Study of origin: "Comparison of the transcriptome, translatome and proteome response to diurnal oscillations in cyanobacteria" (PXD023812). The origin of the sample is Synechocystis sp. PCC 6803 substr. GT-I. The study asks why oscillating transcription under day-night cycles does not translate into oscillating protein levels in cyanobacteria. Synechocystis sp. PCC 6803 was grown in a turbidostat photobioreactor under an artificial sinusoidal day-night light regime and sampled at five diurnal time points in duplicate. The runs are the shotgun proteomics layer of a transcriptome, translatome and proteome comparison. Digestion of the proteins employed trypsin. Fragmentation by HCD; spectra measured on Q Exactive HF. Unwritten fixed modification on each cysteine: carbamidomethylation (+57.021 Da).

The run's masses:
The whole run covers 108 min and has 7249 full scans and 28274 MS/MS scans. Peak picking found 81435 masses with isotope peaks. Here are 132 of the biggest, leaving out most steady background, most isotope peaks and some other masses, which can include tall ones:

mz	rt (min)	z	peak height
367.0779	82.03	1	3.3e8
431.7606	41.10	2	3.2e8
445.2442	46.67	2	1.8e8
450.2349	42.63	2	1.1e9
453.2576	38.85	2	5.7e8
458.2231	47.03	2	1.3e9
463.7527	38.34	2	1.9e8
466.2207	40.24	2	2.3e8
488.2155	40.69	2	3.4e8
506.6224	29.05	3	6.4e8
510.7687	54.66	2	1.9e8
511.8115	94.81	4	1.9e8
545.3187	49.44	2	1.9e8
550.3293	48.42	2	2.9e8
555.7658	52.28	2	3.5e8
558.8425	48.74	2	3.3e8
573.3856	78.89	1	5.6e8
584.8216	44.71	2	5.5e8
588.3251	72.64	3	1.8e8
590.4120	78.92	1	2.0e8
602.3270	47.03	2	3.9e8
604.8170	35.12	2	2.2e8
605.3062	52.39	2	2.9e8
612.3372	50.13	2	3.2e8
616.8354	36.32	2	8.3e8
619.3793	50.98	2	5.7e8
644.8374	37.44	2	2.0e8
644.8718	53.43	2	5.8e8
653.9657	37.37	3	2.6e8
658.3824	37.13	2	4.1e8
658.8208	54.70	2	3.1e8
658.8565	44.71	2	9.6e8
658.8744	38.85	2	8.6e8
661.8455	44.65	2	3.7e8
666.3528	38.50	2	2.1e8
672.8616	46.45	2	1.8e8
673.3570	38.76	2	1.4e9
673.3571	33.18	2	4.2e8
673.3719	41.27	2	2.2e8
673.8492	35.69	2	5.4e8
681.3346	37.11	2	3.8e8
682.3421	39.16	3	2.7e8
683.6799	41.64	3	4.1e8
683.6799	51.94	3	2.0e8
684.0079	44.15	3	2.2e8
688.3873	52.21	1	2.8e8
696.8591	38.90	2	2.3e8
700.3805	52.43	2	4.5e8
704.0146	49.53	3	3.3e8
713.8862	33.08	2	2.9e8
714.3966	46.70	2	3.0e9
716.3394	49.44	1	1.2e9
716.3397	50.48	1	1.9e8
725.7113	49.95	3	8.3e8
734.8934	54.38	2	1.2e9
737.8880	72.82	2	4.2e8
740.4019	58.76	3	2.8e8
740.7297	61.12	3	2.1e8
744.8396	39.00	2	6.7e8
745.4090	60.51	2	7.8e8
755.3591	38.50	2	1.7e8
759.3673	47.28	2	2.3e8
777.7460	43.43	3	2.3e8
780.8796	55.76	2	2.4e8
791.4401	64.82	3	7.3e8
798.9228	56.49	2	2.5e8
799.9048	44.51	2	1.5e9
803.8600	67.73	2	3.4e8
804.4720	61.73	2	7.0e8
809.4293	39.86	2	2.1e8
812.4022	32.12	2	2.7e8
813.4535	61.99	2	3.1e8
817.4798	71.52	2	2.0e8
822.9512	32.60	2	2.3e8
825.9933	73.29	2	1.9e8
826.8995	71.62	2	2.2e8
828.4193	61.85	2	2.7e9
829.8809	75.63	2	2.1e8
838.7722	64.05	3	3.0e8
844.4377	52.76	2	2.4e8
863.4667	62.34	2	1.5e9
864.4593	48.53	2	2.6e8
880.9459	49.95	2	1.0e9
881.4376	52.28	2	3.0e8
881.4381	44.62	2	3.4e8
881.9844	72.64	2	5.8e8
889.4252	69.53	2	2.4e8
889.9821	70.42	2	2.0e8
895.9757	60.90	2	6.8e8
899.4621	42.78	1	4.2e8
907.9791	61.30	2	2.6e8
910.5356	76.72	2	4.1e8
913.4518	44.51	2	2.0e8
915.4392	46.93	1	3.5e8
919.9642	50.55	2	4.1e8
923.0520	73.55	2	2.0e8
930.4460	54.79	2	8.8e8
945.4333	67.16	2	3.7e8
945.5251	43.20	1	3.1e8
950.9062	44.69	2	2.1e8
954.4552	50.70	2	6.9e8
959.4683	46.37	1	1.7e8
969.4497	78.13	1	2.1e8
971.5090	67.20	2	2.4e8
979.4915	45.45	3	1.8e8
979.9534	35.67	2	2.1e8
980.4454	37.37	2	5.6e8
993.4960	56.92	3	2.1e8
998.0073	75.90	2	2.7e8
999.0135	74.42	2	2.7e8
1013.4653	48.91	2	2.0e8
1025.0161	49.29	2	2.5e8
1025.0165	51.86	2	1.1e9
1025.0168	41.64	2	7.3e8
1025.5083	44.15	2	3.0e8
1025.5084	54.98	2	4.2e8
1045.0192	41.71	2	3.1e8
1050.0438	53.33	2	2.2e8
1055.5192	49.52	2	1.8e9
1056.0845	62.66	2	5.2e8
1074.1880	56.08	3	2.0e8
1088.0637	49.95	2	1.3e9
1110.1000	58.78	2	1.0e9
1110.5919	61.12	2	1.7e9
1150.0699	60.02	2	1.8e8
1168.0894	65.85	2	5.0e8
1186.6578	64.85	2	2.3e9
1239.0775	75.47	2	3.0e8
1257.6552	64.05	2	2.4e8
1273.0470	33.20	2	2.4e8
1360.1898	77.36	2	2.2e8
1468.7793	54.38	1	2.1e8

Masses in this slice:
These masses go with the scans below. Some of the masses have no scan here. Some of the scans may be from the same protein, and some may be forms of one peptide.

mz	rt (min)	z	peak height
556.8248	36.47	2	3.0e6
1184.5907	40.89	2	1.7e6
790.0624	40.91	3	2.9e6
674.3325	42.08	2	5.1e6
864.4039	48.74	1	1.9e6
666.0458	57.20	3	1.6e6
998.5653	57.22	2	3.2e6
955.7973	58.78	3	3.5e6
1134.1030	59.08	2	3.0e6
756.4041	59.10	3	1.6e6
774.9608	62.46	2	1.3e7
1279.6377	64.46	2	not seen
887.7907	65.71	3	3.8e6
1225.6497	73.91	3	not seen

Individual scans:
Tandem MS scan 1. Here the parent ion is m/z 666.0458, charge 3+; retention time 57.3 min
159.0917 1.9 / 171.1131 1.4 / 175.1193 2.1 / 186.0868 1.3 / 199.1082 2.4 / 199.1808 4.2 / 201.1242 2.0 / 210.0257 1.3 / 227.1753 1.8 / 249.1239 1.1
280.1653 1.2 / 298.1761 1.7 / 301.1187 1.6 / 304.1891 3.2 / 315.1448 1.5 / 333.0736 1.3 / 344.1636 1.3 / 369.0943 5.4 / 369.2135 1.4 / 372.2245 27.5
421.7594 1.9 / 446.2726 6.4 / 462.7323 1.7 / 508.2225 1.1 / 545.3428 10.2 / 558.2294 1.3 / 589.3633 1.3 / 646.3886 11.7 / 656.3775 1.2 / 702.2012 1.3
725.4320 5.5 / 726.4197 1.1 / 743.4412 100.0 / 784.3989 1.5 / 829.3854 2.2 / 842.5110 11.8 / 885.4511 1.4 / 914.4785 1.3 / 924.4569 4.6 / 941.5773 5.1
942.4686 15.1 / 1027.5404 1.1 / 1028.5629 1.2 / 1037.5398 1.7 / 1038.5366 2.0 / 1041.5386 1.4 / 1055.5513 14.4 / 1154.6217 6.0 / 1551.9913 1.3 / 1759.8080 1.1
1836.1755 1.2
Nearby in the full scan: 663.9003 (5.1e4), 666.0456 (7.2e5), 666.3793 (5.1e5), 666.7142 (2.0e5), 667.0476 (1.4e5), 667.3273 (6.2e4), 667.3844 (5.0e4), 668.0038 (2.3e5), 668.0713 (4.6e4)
Peak identities: 175.1193 y1; 446.2726 y4; 545.3428 y5; 646.3886 y6; 743.4412 y7; 372.2245 y7^2; 842.5110 y8; 421.7594 y8^2; 941.5773 y9; 227.1753 b2; 784.3989 b6; 885.4511 b7; 942.4686 b8; 1055.5513 b9; 1154.6217 b10; 725.4320 y7-18; 726.4197 y7-17; 924.4569 b8-18; 1037.5398 b9-18; 199.1808 a2; 914.4785 a8; 171.1131 int GL; 199.1082 int PT; 201.1242 int TV; 280.1653 int VPT-18; 298.1761 int VPT; 315.1448 int WQ; 369.2135 int PTVA; 558.2294 int WQQD; 159.0917 W immonium; 1038.5366 b9-18+i
Assignment: IIWQQDTGLVVPTVAVTR - 99%
Source protein: Sll1053 protein (sll1053, P72647)

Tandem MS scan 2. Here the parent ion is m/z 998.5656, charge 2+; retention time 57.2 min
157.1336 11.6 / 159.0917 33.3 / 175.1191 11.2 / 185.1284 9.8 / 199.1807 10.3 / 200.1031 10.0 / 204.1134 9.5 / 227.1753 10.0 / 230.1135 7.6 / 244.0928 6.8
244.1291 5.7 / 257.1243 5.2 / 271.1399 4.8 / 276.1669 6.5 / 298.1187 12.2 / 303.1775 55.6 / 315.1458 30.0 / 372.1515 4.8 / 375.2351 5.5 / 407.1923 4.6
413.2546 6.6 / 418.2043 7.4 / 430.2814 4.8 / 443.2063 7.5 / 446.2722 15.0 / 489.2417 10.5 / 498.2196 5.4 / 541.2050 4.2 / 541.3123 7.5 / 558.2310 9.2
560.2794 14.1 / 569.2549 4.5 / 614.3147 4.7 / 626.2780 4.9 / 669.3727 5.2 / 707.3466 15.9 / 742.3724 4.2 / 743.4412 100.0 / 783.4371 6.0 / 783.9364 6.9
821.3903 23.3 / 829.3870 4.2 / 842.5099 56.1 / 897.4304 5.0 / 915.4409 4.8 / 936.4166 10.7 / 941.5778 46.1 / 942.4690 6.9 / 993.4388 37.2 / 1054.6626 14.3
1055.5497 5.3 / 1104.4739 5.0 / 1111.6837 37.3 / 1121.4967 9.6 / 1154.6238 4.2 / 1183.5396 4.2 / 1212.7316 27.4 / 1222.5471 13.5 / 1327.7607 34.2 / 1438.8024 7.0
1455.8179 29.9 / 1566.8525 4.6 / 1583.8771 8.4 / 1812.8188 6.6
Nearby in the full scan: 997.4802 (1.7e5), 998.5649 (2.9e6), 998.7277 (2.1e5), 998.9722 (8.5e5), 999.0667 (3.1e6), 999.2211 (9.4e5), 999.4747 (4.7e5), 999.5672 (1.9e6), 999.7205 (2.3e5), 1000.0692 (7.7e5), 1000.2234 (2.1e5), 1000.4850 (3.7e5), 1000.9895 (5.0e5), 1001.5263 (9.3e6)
Same neutral mass as scan 1, in a different charge state and at about the same time. Recurring here: scan 1's b8, b9, b10, y1, y4, y7, y8 and y9.
Peak identities: 175.1191 y1; 276.1669 y2; 375.2351 y3; 446.2722 y4; 743.4412 y7; 842.5099 y8; 941.5778 y9; 1054.6626 y10; 1111.6837 y11; 1212.7316 y12; 1327.7607 y13; 1455.8179 y14; 1583.8771 y15; 227.1753 b2; 413.2546 b3; 541.3123 b4; 669.3727 b5; 942.4690 b8; 1055.5497 b9; 1154.6238 b10; 1438.8024 y14-17; 1566.8525 y15-17; 783.4371 y15-18^2; 199.1807 a2; 244.0928 int QD; 257.1243 int QQ; 315.1458 int WQ; 372.1515 int QQD; 443.2063 int WQQ; 558.2310 int WQQD; 159.0917 W immonium; 783.9364 y15-18^2+i
Assignment: IIWQQDTGLVVPTVAVTR - 99%
Source protein: Sll1053 protein (sll1053, P72647)

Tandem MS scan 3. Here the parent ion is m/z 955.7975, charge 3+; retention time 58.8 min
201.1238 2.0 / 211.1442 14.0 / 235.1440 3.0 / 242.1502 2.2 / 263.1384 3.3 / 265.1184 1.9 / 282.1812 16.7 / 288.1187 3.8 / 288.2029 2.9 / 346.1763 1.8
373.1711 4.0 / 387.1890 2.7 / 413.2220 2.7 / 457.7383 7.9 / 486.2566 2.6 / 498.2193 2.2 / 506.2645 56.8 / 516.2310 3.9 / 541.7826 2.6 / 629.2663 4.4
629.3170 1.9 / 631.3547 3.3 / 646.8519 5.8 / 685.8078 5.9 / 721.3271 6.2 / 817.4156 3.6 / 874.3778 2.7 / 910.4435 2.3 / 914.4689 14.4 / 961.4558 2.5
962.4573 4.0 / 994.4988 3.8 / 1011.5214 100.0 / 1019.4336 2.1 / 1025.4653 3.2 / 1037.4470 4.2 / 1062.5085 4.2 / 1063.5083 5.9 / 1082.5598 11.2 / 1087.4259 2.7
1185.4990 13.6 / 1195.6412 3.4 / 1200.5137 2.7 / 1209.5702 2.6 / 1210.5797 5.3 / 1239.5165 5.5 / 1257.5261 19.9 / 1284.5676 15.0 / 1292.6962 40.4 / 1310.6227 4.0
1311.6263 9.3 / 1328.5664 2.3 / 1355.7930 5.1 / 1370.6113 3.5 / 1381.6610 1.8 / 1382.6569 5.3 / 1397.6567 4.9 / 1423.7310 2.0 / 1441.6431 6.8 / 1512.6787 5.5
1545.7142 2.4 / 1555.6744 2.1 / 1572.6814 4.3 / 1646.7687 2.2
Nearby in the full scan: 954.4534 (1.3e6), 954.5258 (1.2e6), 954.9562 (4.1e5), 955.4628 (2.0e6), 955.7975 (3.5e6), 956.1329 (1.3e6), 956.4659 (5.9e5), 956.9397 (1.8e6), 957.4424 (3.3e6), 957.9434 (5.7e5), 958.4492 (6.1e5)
Peak identities: 631.3547 y5; 817.4156 y7; 914.4689 y8; 457.7383 y8^2; 1011.5214 y9; 506.2645 y9^2; 1082.5598 y10; 541.7826 y10^2; 1195.6412 y11; 1292.6962 y12; 646.8519 y12^2; 1423.7310 y13; 201.1238 b2; 387.1890 b4; 486.2566 b5; 874.3778 b9; 1037.4470 b10; 1200.5137 b11; 1257.5261 b12; 1370.6113 b13; 1441.6431 b14; 1572.6814 b15; 994.4988 y9-17; 1019.4336 b10-18; 1239.5165 b12-18; 211.1442 int PL; 242.1502 int GIA; 282.1812 int PLA; 373.1711 int SADV; 413.2220 int IAMP
Assignment: ISADVGSEDYYGIAMPLAPPGEINQTR at M+1 - 99%
Source protein: Glutamine-binding periplasmic protein/glutamine transport system permease protein (glnH/glnP, P73544)

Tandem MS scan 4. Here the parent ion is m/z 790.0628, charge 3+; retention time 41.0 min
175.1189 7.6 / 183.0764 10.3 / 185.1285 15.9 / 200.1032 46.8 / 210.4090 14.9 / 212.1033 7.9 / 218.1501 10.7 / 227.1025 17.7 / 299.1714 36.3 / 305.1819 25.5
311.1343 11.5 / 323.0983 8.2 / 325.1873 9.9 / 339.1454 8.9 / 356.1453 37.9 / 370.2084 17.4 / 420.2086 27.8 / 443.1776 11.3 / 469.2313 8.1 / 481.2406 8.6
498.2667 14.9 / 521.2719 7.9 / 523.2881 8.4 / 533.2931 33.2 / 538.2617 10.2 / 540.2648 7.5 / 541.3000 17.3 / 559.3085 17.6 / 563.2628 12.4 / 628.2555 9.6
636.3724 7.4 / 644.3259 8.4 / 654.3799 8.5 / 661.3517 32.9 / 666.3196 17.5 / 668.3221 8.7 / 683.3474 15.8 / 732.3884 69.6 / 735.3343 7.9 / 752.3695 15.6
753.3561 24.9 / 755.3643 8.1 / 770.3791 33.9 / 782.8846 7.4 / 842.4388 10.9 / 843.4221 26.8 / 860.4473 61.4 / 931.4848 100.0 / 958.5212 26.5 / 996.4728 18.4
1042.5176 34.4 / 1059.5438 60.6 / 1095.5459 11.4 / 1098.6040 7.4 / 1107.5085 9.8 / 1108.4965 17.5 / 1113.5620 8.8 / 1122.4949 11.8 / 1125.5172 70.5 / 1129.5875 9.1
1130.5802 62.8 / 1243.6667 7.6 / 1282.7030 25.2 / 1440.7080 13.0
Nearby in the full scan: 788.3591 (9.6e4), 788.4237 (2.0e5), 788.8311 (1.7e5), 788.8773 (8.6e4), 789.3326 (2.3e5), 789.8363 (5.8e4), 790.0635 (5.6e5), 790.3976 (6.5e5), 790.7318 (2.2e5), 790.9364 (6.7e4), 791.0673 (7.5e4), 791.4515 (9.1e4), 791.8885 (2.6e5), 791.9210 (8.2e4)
Peak identities: 218.1501 y2; 305.1819 y3; 420.2086 y4; 533.2931 y5; 661.3517 y6; 732.3884 y7; 860.4473 y8; 931.4848 y9; 1059.5438 y10; 1130.5802 y11; 1243.6667 y12; 843.4221 y16^2; 185.1285 b2; 299.1714 b3; 370.2084 b4; 498.2667 b5; 683.3474 b8; 770.3791 b9; 996.4728 b11; 1125.5172 b12; 644.3259 y6-17; 842.4388 y8-18; 1042.5176 y10-17; 521.2719 y10-18^2; 1113.5620 y11-17; 481.2406 b5-17; 538.2617 b6-17; 666.3196 b8-17; 752.3695 b9-18; 753.3561 b9-17; 1107.5085 b12-18; 1108.4965 b12-17; 200.1032 int AQ; 227.1025 int PE; 356.1453 int PEE; 443.1776 int SPEE; 469.2313 int PEEI; 540.2648 int PEEIA; 668.3221 int PEEIAQ
Assignment: LANAQGGASPEEIAQAQAQLDSAK - 99%
Source protein: Sll1053 protein (sll1053, P72647)

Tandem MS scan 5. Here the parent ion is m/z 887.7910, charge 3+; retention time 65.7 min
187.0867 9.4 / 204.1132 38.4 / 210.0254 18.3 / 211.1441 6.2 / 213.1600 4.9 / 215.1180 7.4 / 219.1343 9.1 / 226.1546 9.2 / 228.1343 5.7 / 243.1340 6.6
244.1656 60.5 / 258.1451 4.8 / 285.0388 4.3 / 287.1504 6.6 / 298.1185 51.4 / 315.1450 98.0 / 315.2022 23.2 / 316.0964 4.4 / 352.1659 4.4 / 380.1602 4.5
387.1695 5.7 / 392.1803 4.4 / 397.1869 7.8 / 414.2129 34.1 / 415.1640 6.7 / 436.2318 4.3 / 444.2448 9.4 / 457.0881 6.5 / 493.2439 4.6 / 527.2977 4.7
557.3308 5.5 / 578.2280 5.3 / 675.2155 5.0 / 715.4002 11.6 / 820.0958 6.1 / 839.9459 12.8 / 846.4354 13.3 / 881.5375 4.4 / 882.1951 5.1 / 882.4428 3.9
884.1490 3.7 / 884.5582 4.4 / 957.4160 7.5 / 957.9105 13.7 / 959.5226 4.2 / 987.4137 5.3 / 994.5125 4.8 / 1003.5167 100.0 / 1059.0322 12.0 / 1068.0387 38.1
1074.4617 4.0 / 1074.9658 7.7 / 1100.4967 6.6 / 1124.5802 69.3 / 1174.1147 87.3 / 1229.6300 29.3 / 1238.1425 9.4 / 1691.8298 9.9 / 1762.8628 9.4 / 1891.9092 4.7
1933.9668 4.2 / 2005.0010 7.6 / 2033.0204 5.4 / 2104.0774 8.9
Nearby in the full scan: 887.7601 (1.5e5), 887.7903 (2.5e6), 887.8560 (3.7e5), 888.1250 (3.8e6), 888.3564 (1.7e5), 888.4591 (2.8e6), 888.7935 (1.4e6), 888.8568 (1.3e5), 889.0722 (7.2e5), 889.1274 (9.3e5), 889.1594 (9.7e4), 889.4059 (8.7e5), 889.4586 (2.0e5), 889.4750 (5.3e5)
Peak identities: 244.1656 y2; 315.2022 y3; 444.2448 y4; 557.3308 y5; 715.4002 y7; 846.4354 y8; 959.5226 y9; 839.9459 y15^2; 1003.5167 y18^2; 1068.0387 y19^2; 1124.5802 y20^2; 1174.1147 y21^2; 1238.1425 y22^2; 315.1450 b2; 414.2129 b3; 527.2977 b4; 226.1546 y2-18; 994.5125 y18-18^2; 1059.0322 y19-18^2; 1229.6300 y22-17^2; 298.1185 b2-17; 397.1869 b3-17; 287.1504 a2; 213.1600 int VL; 228.1343 int QV; 243.1340 int LE
Assignment: WQVLEPTEVRDFTTLMGTLEAPK - 99%
Source protein: Sll1053 protein (sll1053, P72647)

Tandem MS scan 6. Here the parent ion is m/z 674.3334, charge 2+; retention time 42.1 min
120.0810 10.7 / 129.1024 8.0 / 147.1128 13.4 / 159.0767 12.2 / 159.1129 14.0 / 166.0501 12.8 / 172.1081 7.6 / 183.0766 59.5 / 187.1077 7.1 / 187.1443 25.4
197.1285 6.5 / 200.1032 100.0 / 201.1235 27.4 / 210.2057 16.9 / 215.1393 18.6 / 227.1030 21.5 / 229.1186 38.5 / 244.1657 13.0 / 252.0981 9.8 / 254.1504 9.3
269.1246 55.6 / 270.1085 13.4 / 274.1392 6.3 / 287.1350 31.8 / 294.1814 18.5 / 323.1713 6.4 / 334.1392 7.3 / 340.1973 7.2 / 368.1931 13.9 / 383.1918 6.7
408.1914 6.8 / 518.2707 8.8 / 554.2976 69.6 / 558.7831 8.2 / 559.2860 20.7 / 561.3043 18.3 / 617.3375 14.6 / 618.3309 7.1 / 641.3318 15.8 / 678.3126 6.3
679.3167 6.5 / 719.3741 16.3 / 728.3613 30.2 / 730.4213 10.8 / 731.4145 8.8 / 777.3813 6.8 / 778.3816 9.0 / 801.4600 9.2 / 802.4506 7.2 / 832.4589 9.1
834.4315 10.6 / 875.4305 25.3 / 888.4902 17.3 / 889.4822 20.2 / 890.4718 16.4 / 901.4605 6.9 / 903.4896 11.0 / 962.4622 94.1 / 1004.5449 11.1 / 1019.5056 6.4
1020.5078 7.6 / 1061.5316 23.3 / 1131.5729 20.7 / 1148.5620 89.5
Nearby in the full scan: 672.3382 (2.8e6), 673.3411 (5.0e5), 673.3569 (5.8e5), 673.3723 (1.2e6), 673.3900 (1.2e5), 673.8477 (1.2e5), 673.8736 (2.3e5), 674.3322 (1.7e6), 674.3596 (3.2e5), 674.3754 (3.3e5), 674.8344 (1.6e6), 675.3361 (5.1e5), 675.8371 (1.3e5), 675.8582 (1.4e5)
Peak identities: 147.1128 y1; 294.1814 y2; 554.2976 y4; 641.3318 y5; 728.3613 y6; 875.4305 y7; 962.4622 y8; 1061.5316 y9; 1148.5620 y10; 200.1032 b2; 287.1350 b3; 129.1024 y1-18; 183.0766 b2-17; 269.1246 b3-18; 270.1085 b3-17; 368.1931 b4-18; 172.1081 a2; 159.1129 int SV-28; 187.1077 int SV; 274.1392 int SVS; 408.1914 int PYF; 120.0810 F immonium
Assignment: AQSVSFSSPYFK - 99%
Source protein: Glutamine-binding periplasmic protein/glutamine transport system permease protein (glnH/glnP, P73544)
Likely also present: VEITAISAPGYPK/2 at m/z 673.37, with 229.1186 b2; 244.1657 y2; 561.3043 y5; 719.3741 y7; 832.4589 y8; 903.4896 y9; 1004.5449 y10

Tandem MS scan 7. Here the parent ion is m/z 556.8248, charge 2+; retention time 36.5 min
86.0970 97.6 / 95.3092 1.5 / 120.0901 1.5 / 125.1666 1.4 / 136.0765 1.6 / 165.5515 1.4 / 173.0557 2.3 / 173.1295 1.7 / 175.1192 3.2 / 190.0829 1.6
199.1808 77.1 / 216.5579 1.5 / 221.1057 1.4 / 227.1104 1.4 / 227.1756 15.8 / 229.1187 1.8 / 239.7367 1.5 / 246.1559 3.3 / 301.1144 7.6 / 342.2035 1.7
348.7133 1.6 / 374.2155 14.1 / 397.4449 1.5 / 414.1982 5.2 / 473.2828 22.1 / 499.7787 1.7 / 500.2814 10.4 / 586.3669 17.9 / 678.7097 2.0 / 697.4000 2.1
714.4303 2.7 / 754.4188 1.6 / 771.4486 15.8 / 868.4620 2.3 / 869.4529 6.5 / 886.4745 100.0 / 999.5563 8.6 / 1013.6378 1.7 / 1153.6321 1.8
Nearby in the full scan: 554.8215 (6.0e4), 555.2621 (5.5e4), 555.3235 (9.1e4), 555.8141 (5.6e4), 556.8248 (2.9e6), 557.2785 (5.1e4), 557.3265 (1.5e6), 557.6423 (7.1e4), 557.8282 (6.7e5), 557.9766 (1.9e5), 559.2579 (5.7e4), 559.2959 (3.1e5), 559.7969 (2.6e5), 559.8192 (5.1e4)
Peak identities: 175.1192 y1; 246.1559 y2; 374.2155 y3; 473.2828 y4; 586.3669 y5; 714.4303 y6; 771.4486 y7; 886.4745 y8; 999.5563 y9; 500.2814 y9^2; 227.1756 b2; 342.2035 b3; 697.4000 y6-17; 754.4188 y7-17; 869.4529 y8-17; 199.1808 a2; 173.0557 int N[Deamidated]G; 229.1187 int LN[Deamidated]; 301.1144 int N[Deamidated]GQ; 414.1982 int LN[Deamidated]GQ; 86.0970 L/I immonium
Assignment: LLN[Deamidated]GQLVQAR - 99%
Source protein: Sll1053 protein (sll1053, P72647)

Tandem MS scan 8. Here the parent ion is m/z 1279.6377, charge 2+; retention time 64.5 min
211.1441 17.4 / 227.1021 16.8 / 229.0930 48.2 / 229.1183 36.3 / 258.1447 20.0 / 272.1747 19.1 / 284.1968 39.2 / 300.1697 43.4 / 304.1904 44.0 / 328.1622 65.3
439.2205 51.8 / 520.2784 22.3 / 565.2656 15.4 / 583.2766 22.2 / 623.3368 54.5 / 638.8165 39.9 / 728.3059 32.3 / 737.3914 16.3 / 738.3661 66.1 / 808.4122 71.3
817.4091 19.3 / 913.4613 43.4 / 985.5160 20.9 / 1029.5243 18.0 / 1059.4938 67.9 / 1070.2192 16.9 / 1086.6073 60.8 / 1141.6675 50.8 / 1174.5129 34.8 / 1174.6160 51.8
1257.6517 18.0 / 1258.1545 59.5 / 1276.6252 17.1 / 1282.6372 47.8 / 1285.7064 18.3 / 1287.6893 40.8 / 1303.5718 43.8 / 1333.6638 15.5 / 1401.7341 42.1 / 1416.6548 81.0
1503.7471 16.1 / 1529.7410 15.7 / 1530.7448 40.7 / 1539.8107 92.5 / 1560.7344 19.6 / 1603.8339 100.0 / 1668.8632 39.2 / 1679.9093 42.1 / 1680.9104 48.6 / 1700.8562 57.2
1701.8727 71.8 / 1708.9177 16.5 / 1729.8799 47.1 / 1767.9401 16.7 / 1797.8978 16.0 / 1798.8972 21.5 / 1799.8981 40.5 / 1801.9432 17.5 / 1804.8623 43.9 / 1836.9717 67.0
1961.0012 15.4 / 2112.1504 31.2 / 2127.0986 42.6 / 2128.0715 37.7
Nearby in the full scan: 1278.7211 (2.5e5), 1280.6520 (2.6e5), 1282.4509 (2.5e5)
Peak identities: 439.2205 y3; 623.3368 y5; 738.3661 y6; 1059.4938 y9; 1174.5129 y10; 1303.5718 y11; 1416.6548 y12; 1529.7410 y13; 1804.8623 y15; 229.1183 b2; 1029.5243 b9; 258.1447 y2-18; 737.3914 b7-17
Assignment: EVLNQGLFQIIEN[Deamidated]GTYN[Deamidated]AIYEK - 90%
Source protein: Glutamine-binding periplasmic protein/glutamine transport system permease protein (glnH/glnP, P73544)

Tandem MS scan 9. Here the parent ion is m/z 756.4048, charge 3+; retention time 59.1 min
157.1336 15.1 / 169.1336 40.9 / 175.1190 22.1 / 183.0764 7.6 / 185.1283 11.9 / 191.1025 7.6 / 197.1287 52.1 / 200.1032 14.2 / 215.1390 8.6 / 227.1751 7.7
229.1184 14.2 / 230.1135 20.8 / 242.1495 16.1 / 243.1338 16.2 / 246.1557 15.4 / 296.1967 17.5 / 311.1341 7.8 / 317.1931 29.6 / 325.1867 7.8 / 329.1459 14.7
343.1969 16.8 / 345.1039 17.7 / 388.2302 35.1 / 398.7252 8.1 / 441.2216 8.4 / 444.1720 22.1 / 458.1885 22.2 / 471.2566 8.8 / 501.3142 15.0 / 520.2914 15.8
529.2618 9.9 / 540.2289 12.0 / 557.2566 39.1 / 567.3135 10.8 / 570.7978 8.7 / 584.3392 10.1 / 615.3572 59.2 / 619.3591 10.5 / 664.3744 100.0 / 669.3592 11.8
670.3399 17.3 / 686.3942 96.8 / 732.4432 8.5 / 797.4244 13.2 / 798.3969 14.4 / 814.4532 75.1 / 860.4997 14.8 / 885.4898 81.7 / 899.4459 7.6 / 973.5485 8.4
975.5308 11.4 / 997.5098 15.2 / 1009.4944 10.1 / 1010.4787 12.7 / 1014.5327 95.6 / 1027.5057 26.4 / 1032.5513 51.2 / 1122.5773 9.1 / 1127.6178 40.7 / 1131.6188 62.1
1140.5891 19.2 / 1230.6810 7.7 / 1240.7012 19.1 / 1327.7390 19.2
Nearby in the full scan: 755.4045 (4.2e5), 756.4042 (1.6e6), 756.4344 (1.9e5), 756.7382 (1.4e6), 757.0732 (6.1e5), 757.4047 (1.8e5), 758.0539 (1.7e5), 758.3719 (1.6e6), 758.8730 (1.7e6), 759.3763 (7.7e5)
Peak identities: 175.1190 y1; 246.1557 y2; 317.1931 y3; 388.2302 y4; 501.3142 y5; 615.3572 y6; 686.3942 y7; 814.4532 y8; 885.4898 y9; 1014.5327 y10; 1127.6178 y11; 1240.7012 y12; 229.1184 b2; 458.1885 b4; 557.2566 b5; 670.3399 b6; 798.3969 b7; 899.4459 b8; 1027.5057 b9; 1140.5891 b10; 797.4244 y8-17; 997.5098 y10-17; 540.2289 b5-17; 1009.4944 b9-18; 1010.4787 b9-17; 1122.5773 b10-18; 529.2618 a5; 157.1336 int LA-28; 185.1283 int LA; 200.1032 int AQ; 215.1390 int LE-28; 227.1751 int LL; 230.1135 int QT; 242.1495 int LQ; 243.1338 int LE; 325.1867 int LQT-18; 329.1459 int NDV; 343.1969 int LQT; 345.1039 int DND; 444.1720 int DNDV; 471.2566 int LQTQ
Assignment: IDNDVLQTQLLEAQANLAAAR - 99%
Source protein: Sll1053 protein (sll1053, P72647)

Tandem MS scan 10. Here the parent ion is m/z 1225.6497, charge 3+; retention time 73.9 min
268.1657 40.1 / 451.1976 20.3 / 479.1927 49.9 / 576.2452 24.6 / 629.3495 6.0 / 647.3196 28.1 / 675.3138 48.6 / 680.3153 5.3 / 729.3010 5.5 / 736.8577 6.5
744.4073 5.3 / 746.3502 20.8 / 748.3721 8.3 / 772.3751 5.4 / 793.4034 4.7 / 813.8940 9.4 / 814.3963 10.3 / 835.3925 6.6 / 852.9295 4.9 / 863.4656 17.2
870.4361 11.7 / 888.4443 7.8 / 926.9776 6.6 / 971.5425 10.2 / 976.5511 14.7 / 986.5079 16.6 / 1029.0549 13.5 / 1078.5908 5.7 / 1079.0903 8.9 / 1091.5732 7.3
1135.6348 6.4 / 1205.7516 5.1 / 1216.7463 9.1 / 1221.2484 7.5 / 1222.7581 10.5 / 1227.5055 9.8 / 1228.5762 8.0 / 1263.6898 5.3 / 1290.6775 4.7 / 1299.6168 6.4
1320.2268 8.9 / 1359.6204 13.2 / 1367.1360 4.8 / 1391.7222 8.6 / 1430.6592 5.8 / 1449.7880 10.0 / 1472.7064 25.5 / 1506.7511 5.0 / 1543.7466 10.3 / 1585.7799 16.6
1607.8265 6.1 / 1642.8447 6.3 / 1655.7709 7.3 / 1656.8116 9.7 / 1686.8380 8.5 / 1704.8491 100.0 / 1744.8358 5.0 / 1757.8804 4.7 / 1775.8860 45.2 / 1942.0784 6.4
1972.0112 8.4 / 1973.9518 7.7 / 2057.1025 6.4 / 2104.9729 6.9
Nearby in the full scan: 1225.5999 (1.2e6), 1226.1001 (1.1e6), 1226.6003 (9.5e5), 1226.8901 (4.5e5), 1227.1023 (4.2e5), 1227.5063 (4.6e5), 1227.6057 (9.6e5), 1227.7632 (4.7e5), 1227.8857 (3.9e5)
Peak identities: 1942.0784 y18; 971.5425 y18^2; 2057.1025 y19; 1029.0549 y19^2; 1078.5908 y20^2; 1263.6898 y23^2; 1320.2268 y24^2; 1449.7880 y27^2; 1079.0903 y20^2+i
Assignment: VTNFDSITSALQELVN[Deamidated]GNADAVINDRPVLLYAIK - 60%; another sequence or form - 40%
Source protein: Glutamine-binding periplasmic protein/glutamine transport system permease protein (glnH/glnP, P73544), if the peptide is right

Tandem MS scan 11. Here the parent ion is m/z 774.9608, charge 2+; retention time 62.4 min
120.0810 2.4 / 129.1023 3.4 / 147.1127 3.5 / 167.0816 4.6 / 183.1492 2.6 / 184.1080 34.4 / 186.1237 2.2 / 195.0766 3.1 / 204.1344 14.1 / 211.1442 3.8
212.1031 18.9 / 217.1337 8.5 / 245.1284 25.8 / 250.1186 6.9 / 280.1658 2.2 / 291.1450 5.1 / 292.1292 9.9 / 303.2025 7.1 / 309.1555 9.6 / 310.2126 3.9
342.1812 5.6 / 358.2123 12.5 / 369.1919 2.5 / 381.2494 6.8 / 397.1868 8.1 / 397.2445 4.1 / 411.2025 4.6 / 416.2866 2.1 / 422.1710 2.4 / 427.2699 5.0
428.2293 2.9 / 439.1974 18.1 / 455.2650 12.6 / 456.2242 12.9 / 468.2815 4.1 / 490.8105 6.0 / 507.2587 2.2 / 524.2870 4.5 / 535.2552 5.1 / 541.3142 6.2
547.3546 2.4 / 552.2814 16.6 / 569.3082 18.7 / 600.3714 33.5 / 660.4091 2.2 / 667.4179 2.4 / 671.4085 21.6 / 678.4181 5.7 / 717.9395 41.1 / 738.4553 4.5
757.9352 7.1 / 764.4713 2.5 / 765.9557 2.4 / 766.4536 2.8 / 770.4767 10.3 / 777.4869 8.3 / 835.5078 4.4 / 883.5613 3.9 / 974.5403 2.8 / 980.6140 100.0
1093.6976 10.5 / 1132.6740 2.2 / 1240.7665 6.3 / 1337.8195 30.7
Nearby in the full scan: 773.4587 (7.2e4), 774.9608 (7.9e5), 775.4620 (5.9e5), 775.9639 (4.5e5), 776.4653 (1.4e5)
Peak identities: 147.1127 y1; 204.1344 y2; 303.2025 y3; 416.2866 y4; 600.3714 y6; 671.4085 y7; 770.4767 y8; 883.5613 y9; 980.6140 y10; 490.8105 y10^2; 1093.6976 y11; 547.3546 y11^2; 1240.7665 y12; 1337.8195 y13; 717.9395 y14^2; 212.1031 b2; 309.1555 b3; 456.2242 b4; 569.3082 b5; 129.1023 y1-18; 186.1237 y2-18; 660.4091 y13-18^2; 195.0766 b2-17; 291.1450 b3-18; 292.1292 b3-17; 439.1974 b4-17; 552.2814 b5-17; 184.1080 a2; 428.2293 a4; 541.3142 a5; 765.9557 precursor-18^2; 766.4536 precursor-17^2; 183.1492 int LP-28; 211.1442 int LP; 217.1337 int PF-28; 245.1284 int PF; 310.2126 int PLV; 342.1812 int PPF; 358.2123 int PFL; 381.2494 int PLVA; 397.2445 int PSLV; 455.2650 int PPFL; 667.4179 int PFLPLV; 120.0810 F immonium
Assignment: NPPFLPLVAPSLVGK - 99%
Source protein: Glutamine-binding periplasmic protein/glutamine transport system permease protein (glnH/glnP, P73544)

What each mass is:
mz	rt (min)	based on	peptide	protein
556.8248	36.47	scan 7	LLN[Deamidated]GQLVQAR	Sll1053 protein (P72647)
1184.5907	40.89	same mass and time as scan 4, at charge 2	LANAQGGASPEEIAQAQAQLDSAK	Sll1053 protein (P72647)
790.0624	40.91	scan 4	LANAQGGASPEEIAQAQAQLDSAK	Sll1053 protein (P72647)
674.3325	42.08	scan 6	AQSVSFSSPYFK	glnH/glnP
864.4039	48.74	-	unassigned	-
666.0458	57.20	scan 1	IIWQQDTGLVVPTVAVTR	Sll1053 protein (P72647)
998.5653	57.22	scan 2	IIWQQDTGLVVPTVAVTR	Sll1053 protein (P72647)
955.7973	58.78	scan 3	ISADVGSEDYYGIAMPLAPPGEINQTR at M+1	glnH/glnP
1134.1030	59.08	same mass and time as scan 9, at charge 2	IDNDVLQTQLLEAQANLAAAR	Sll1053 protein (P72647)
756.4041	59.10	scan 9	IDNDVLQTQLLEAQANLAAAR	Sll1053 protein (P72647)
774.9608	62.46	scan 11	NPPFLPLVAPSLVGK	glnH/glnP
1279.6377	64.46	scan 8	EVLNQGLFQIIEN[Deamidated]GTYN[Deamidated]AIYEK	glnH/glnP
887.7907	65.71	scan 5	WQVLEPTEVRDFTTLMGTLEAPK	Sll1053 protein (P72647)
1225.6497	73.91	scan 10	VTNFDSITSALQELVN[Deamidated]GNADAVINDRPVLLYAIK (uncertain)	glnH/glnP, if the peptide is right

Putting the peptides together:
- Scans 1, 2, 4, 5, 7 and 9: 5 peptides of Sll1053 protein (sll1053, P72647). These scans cover residues 81-103, 135-155, 184-207 and 414-441 of its 520 residues.
- Scans 3, 6, 8 and 11: 4 peptides of Glutamine-binding periplasmic protein/glutamine transport system permease protein (glnH/glnP, P73544). These scans cover residues 117-128, 215-263 and 269-283 of its 530 residues. Scan 10 may belong here too.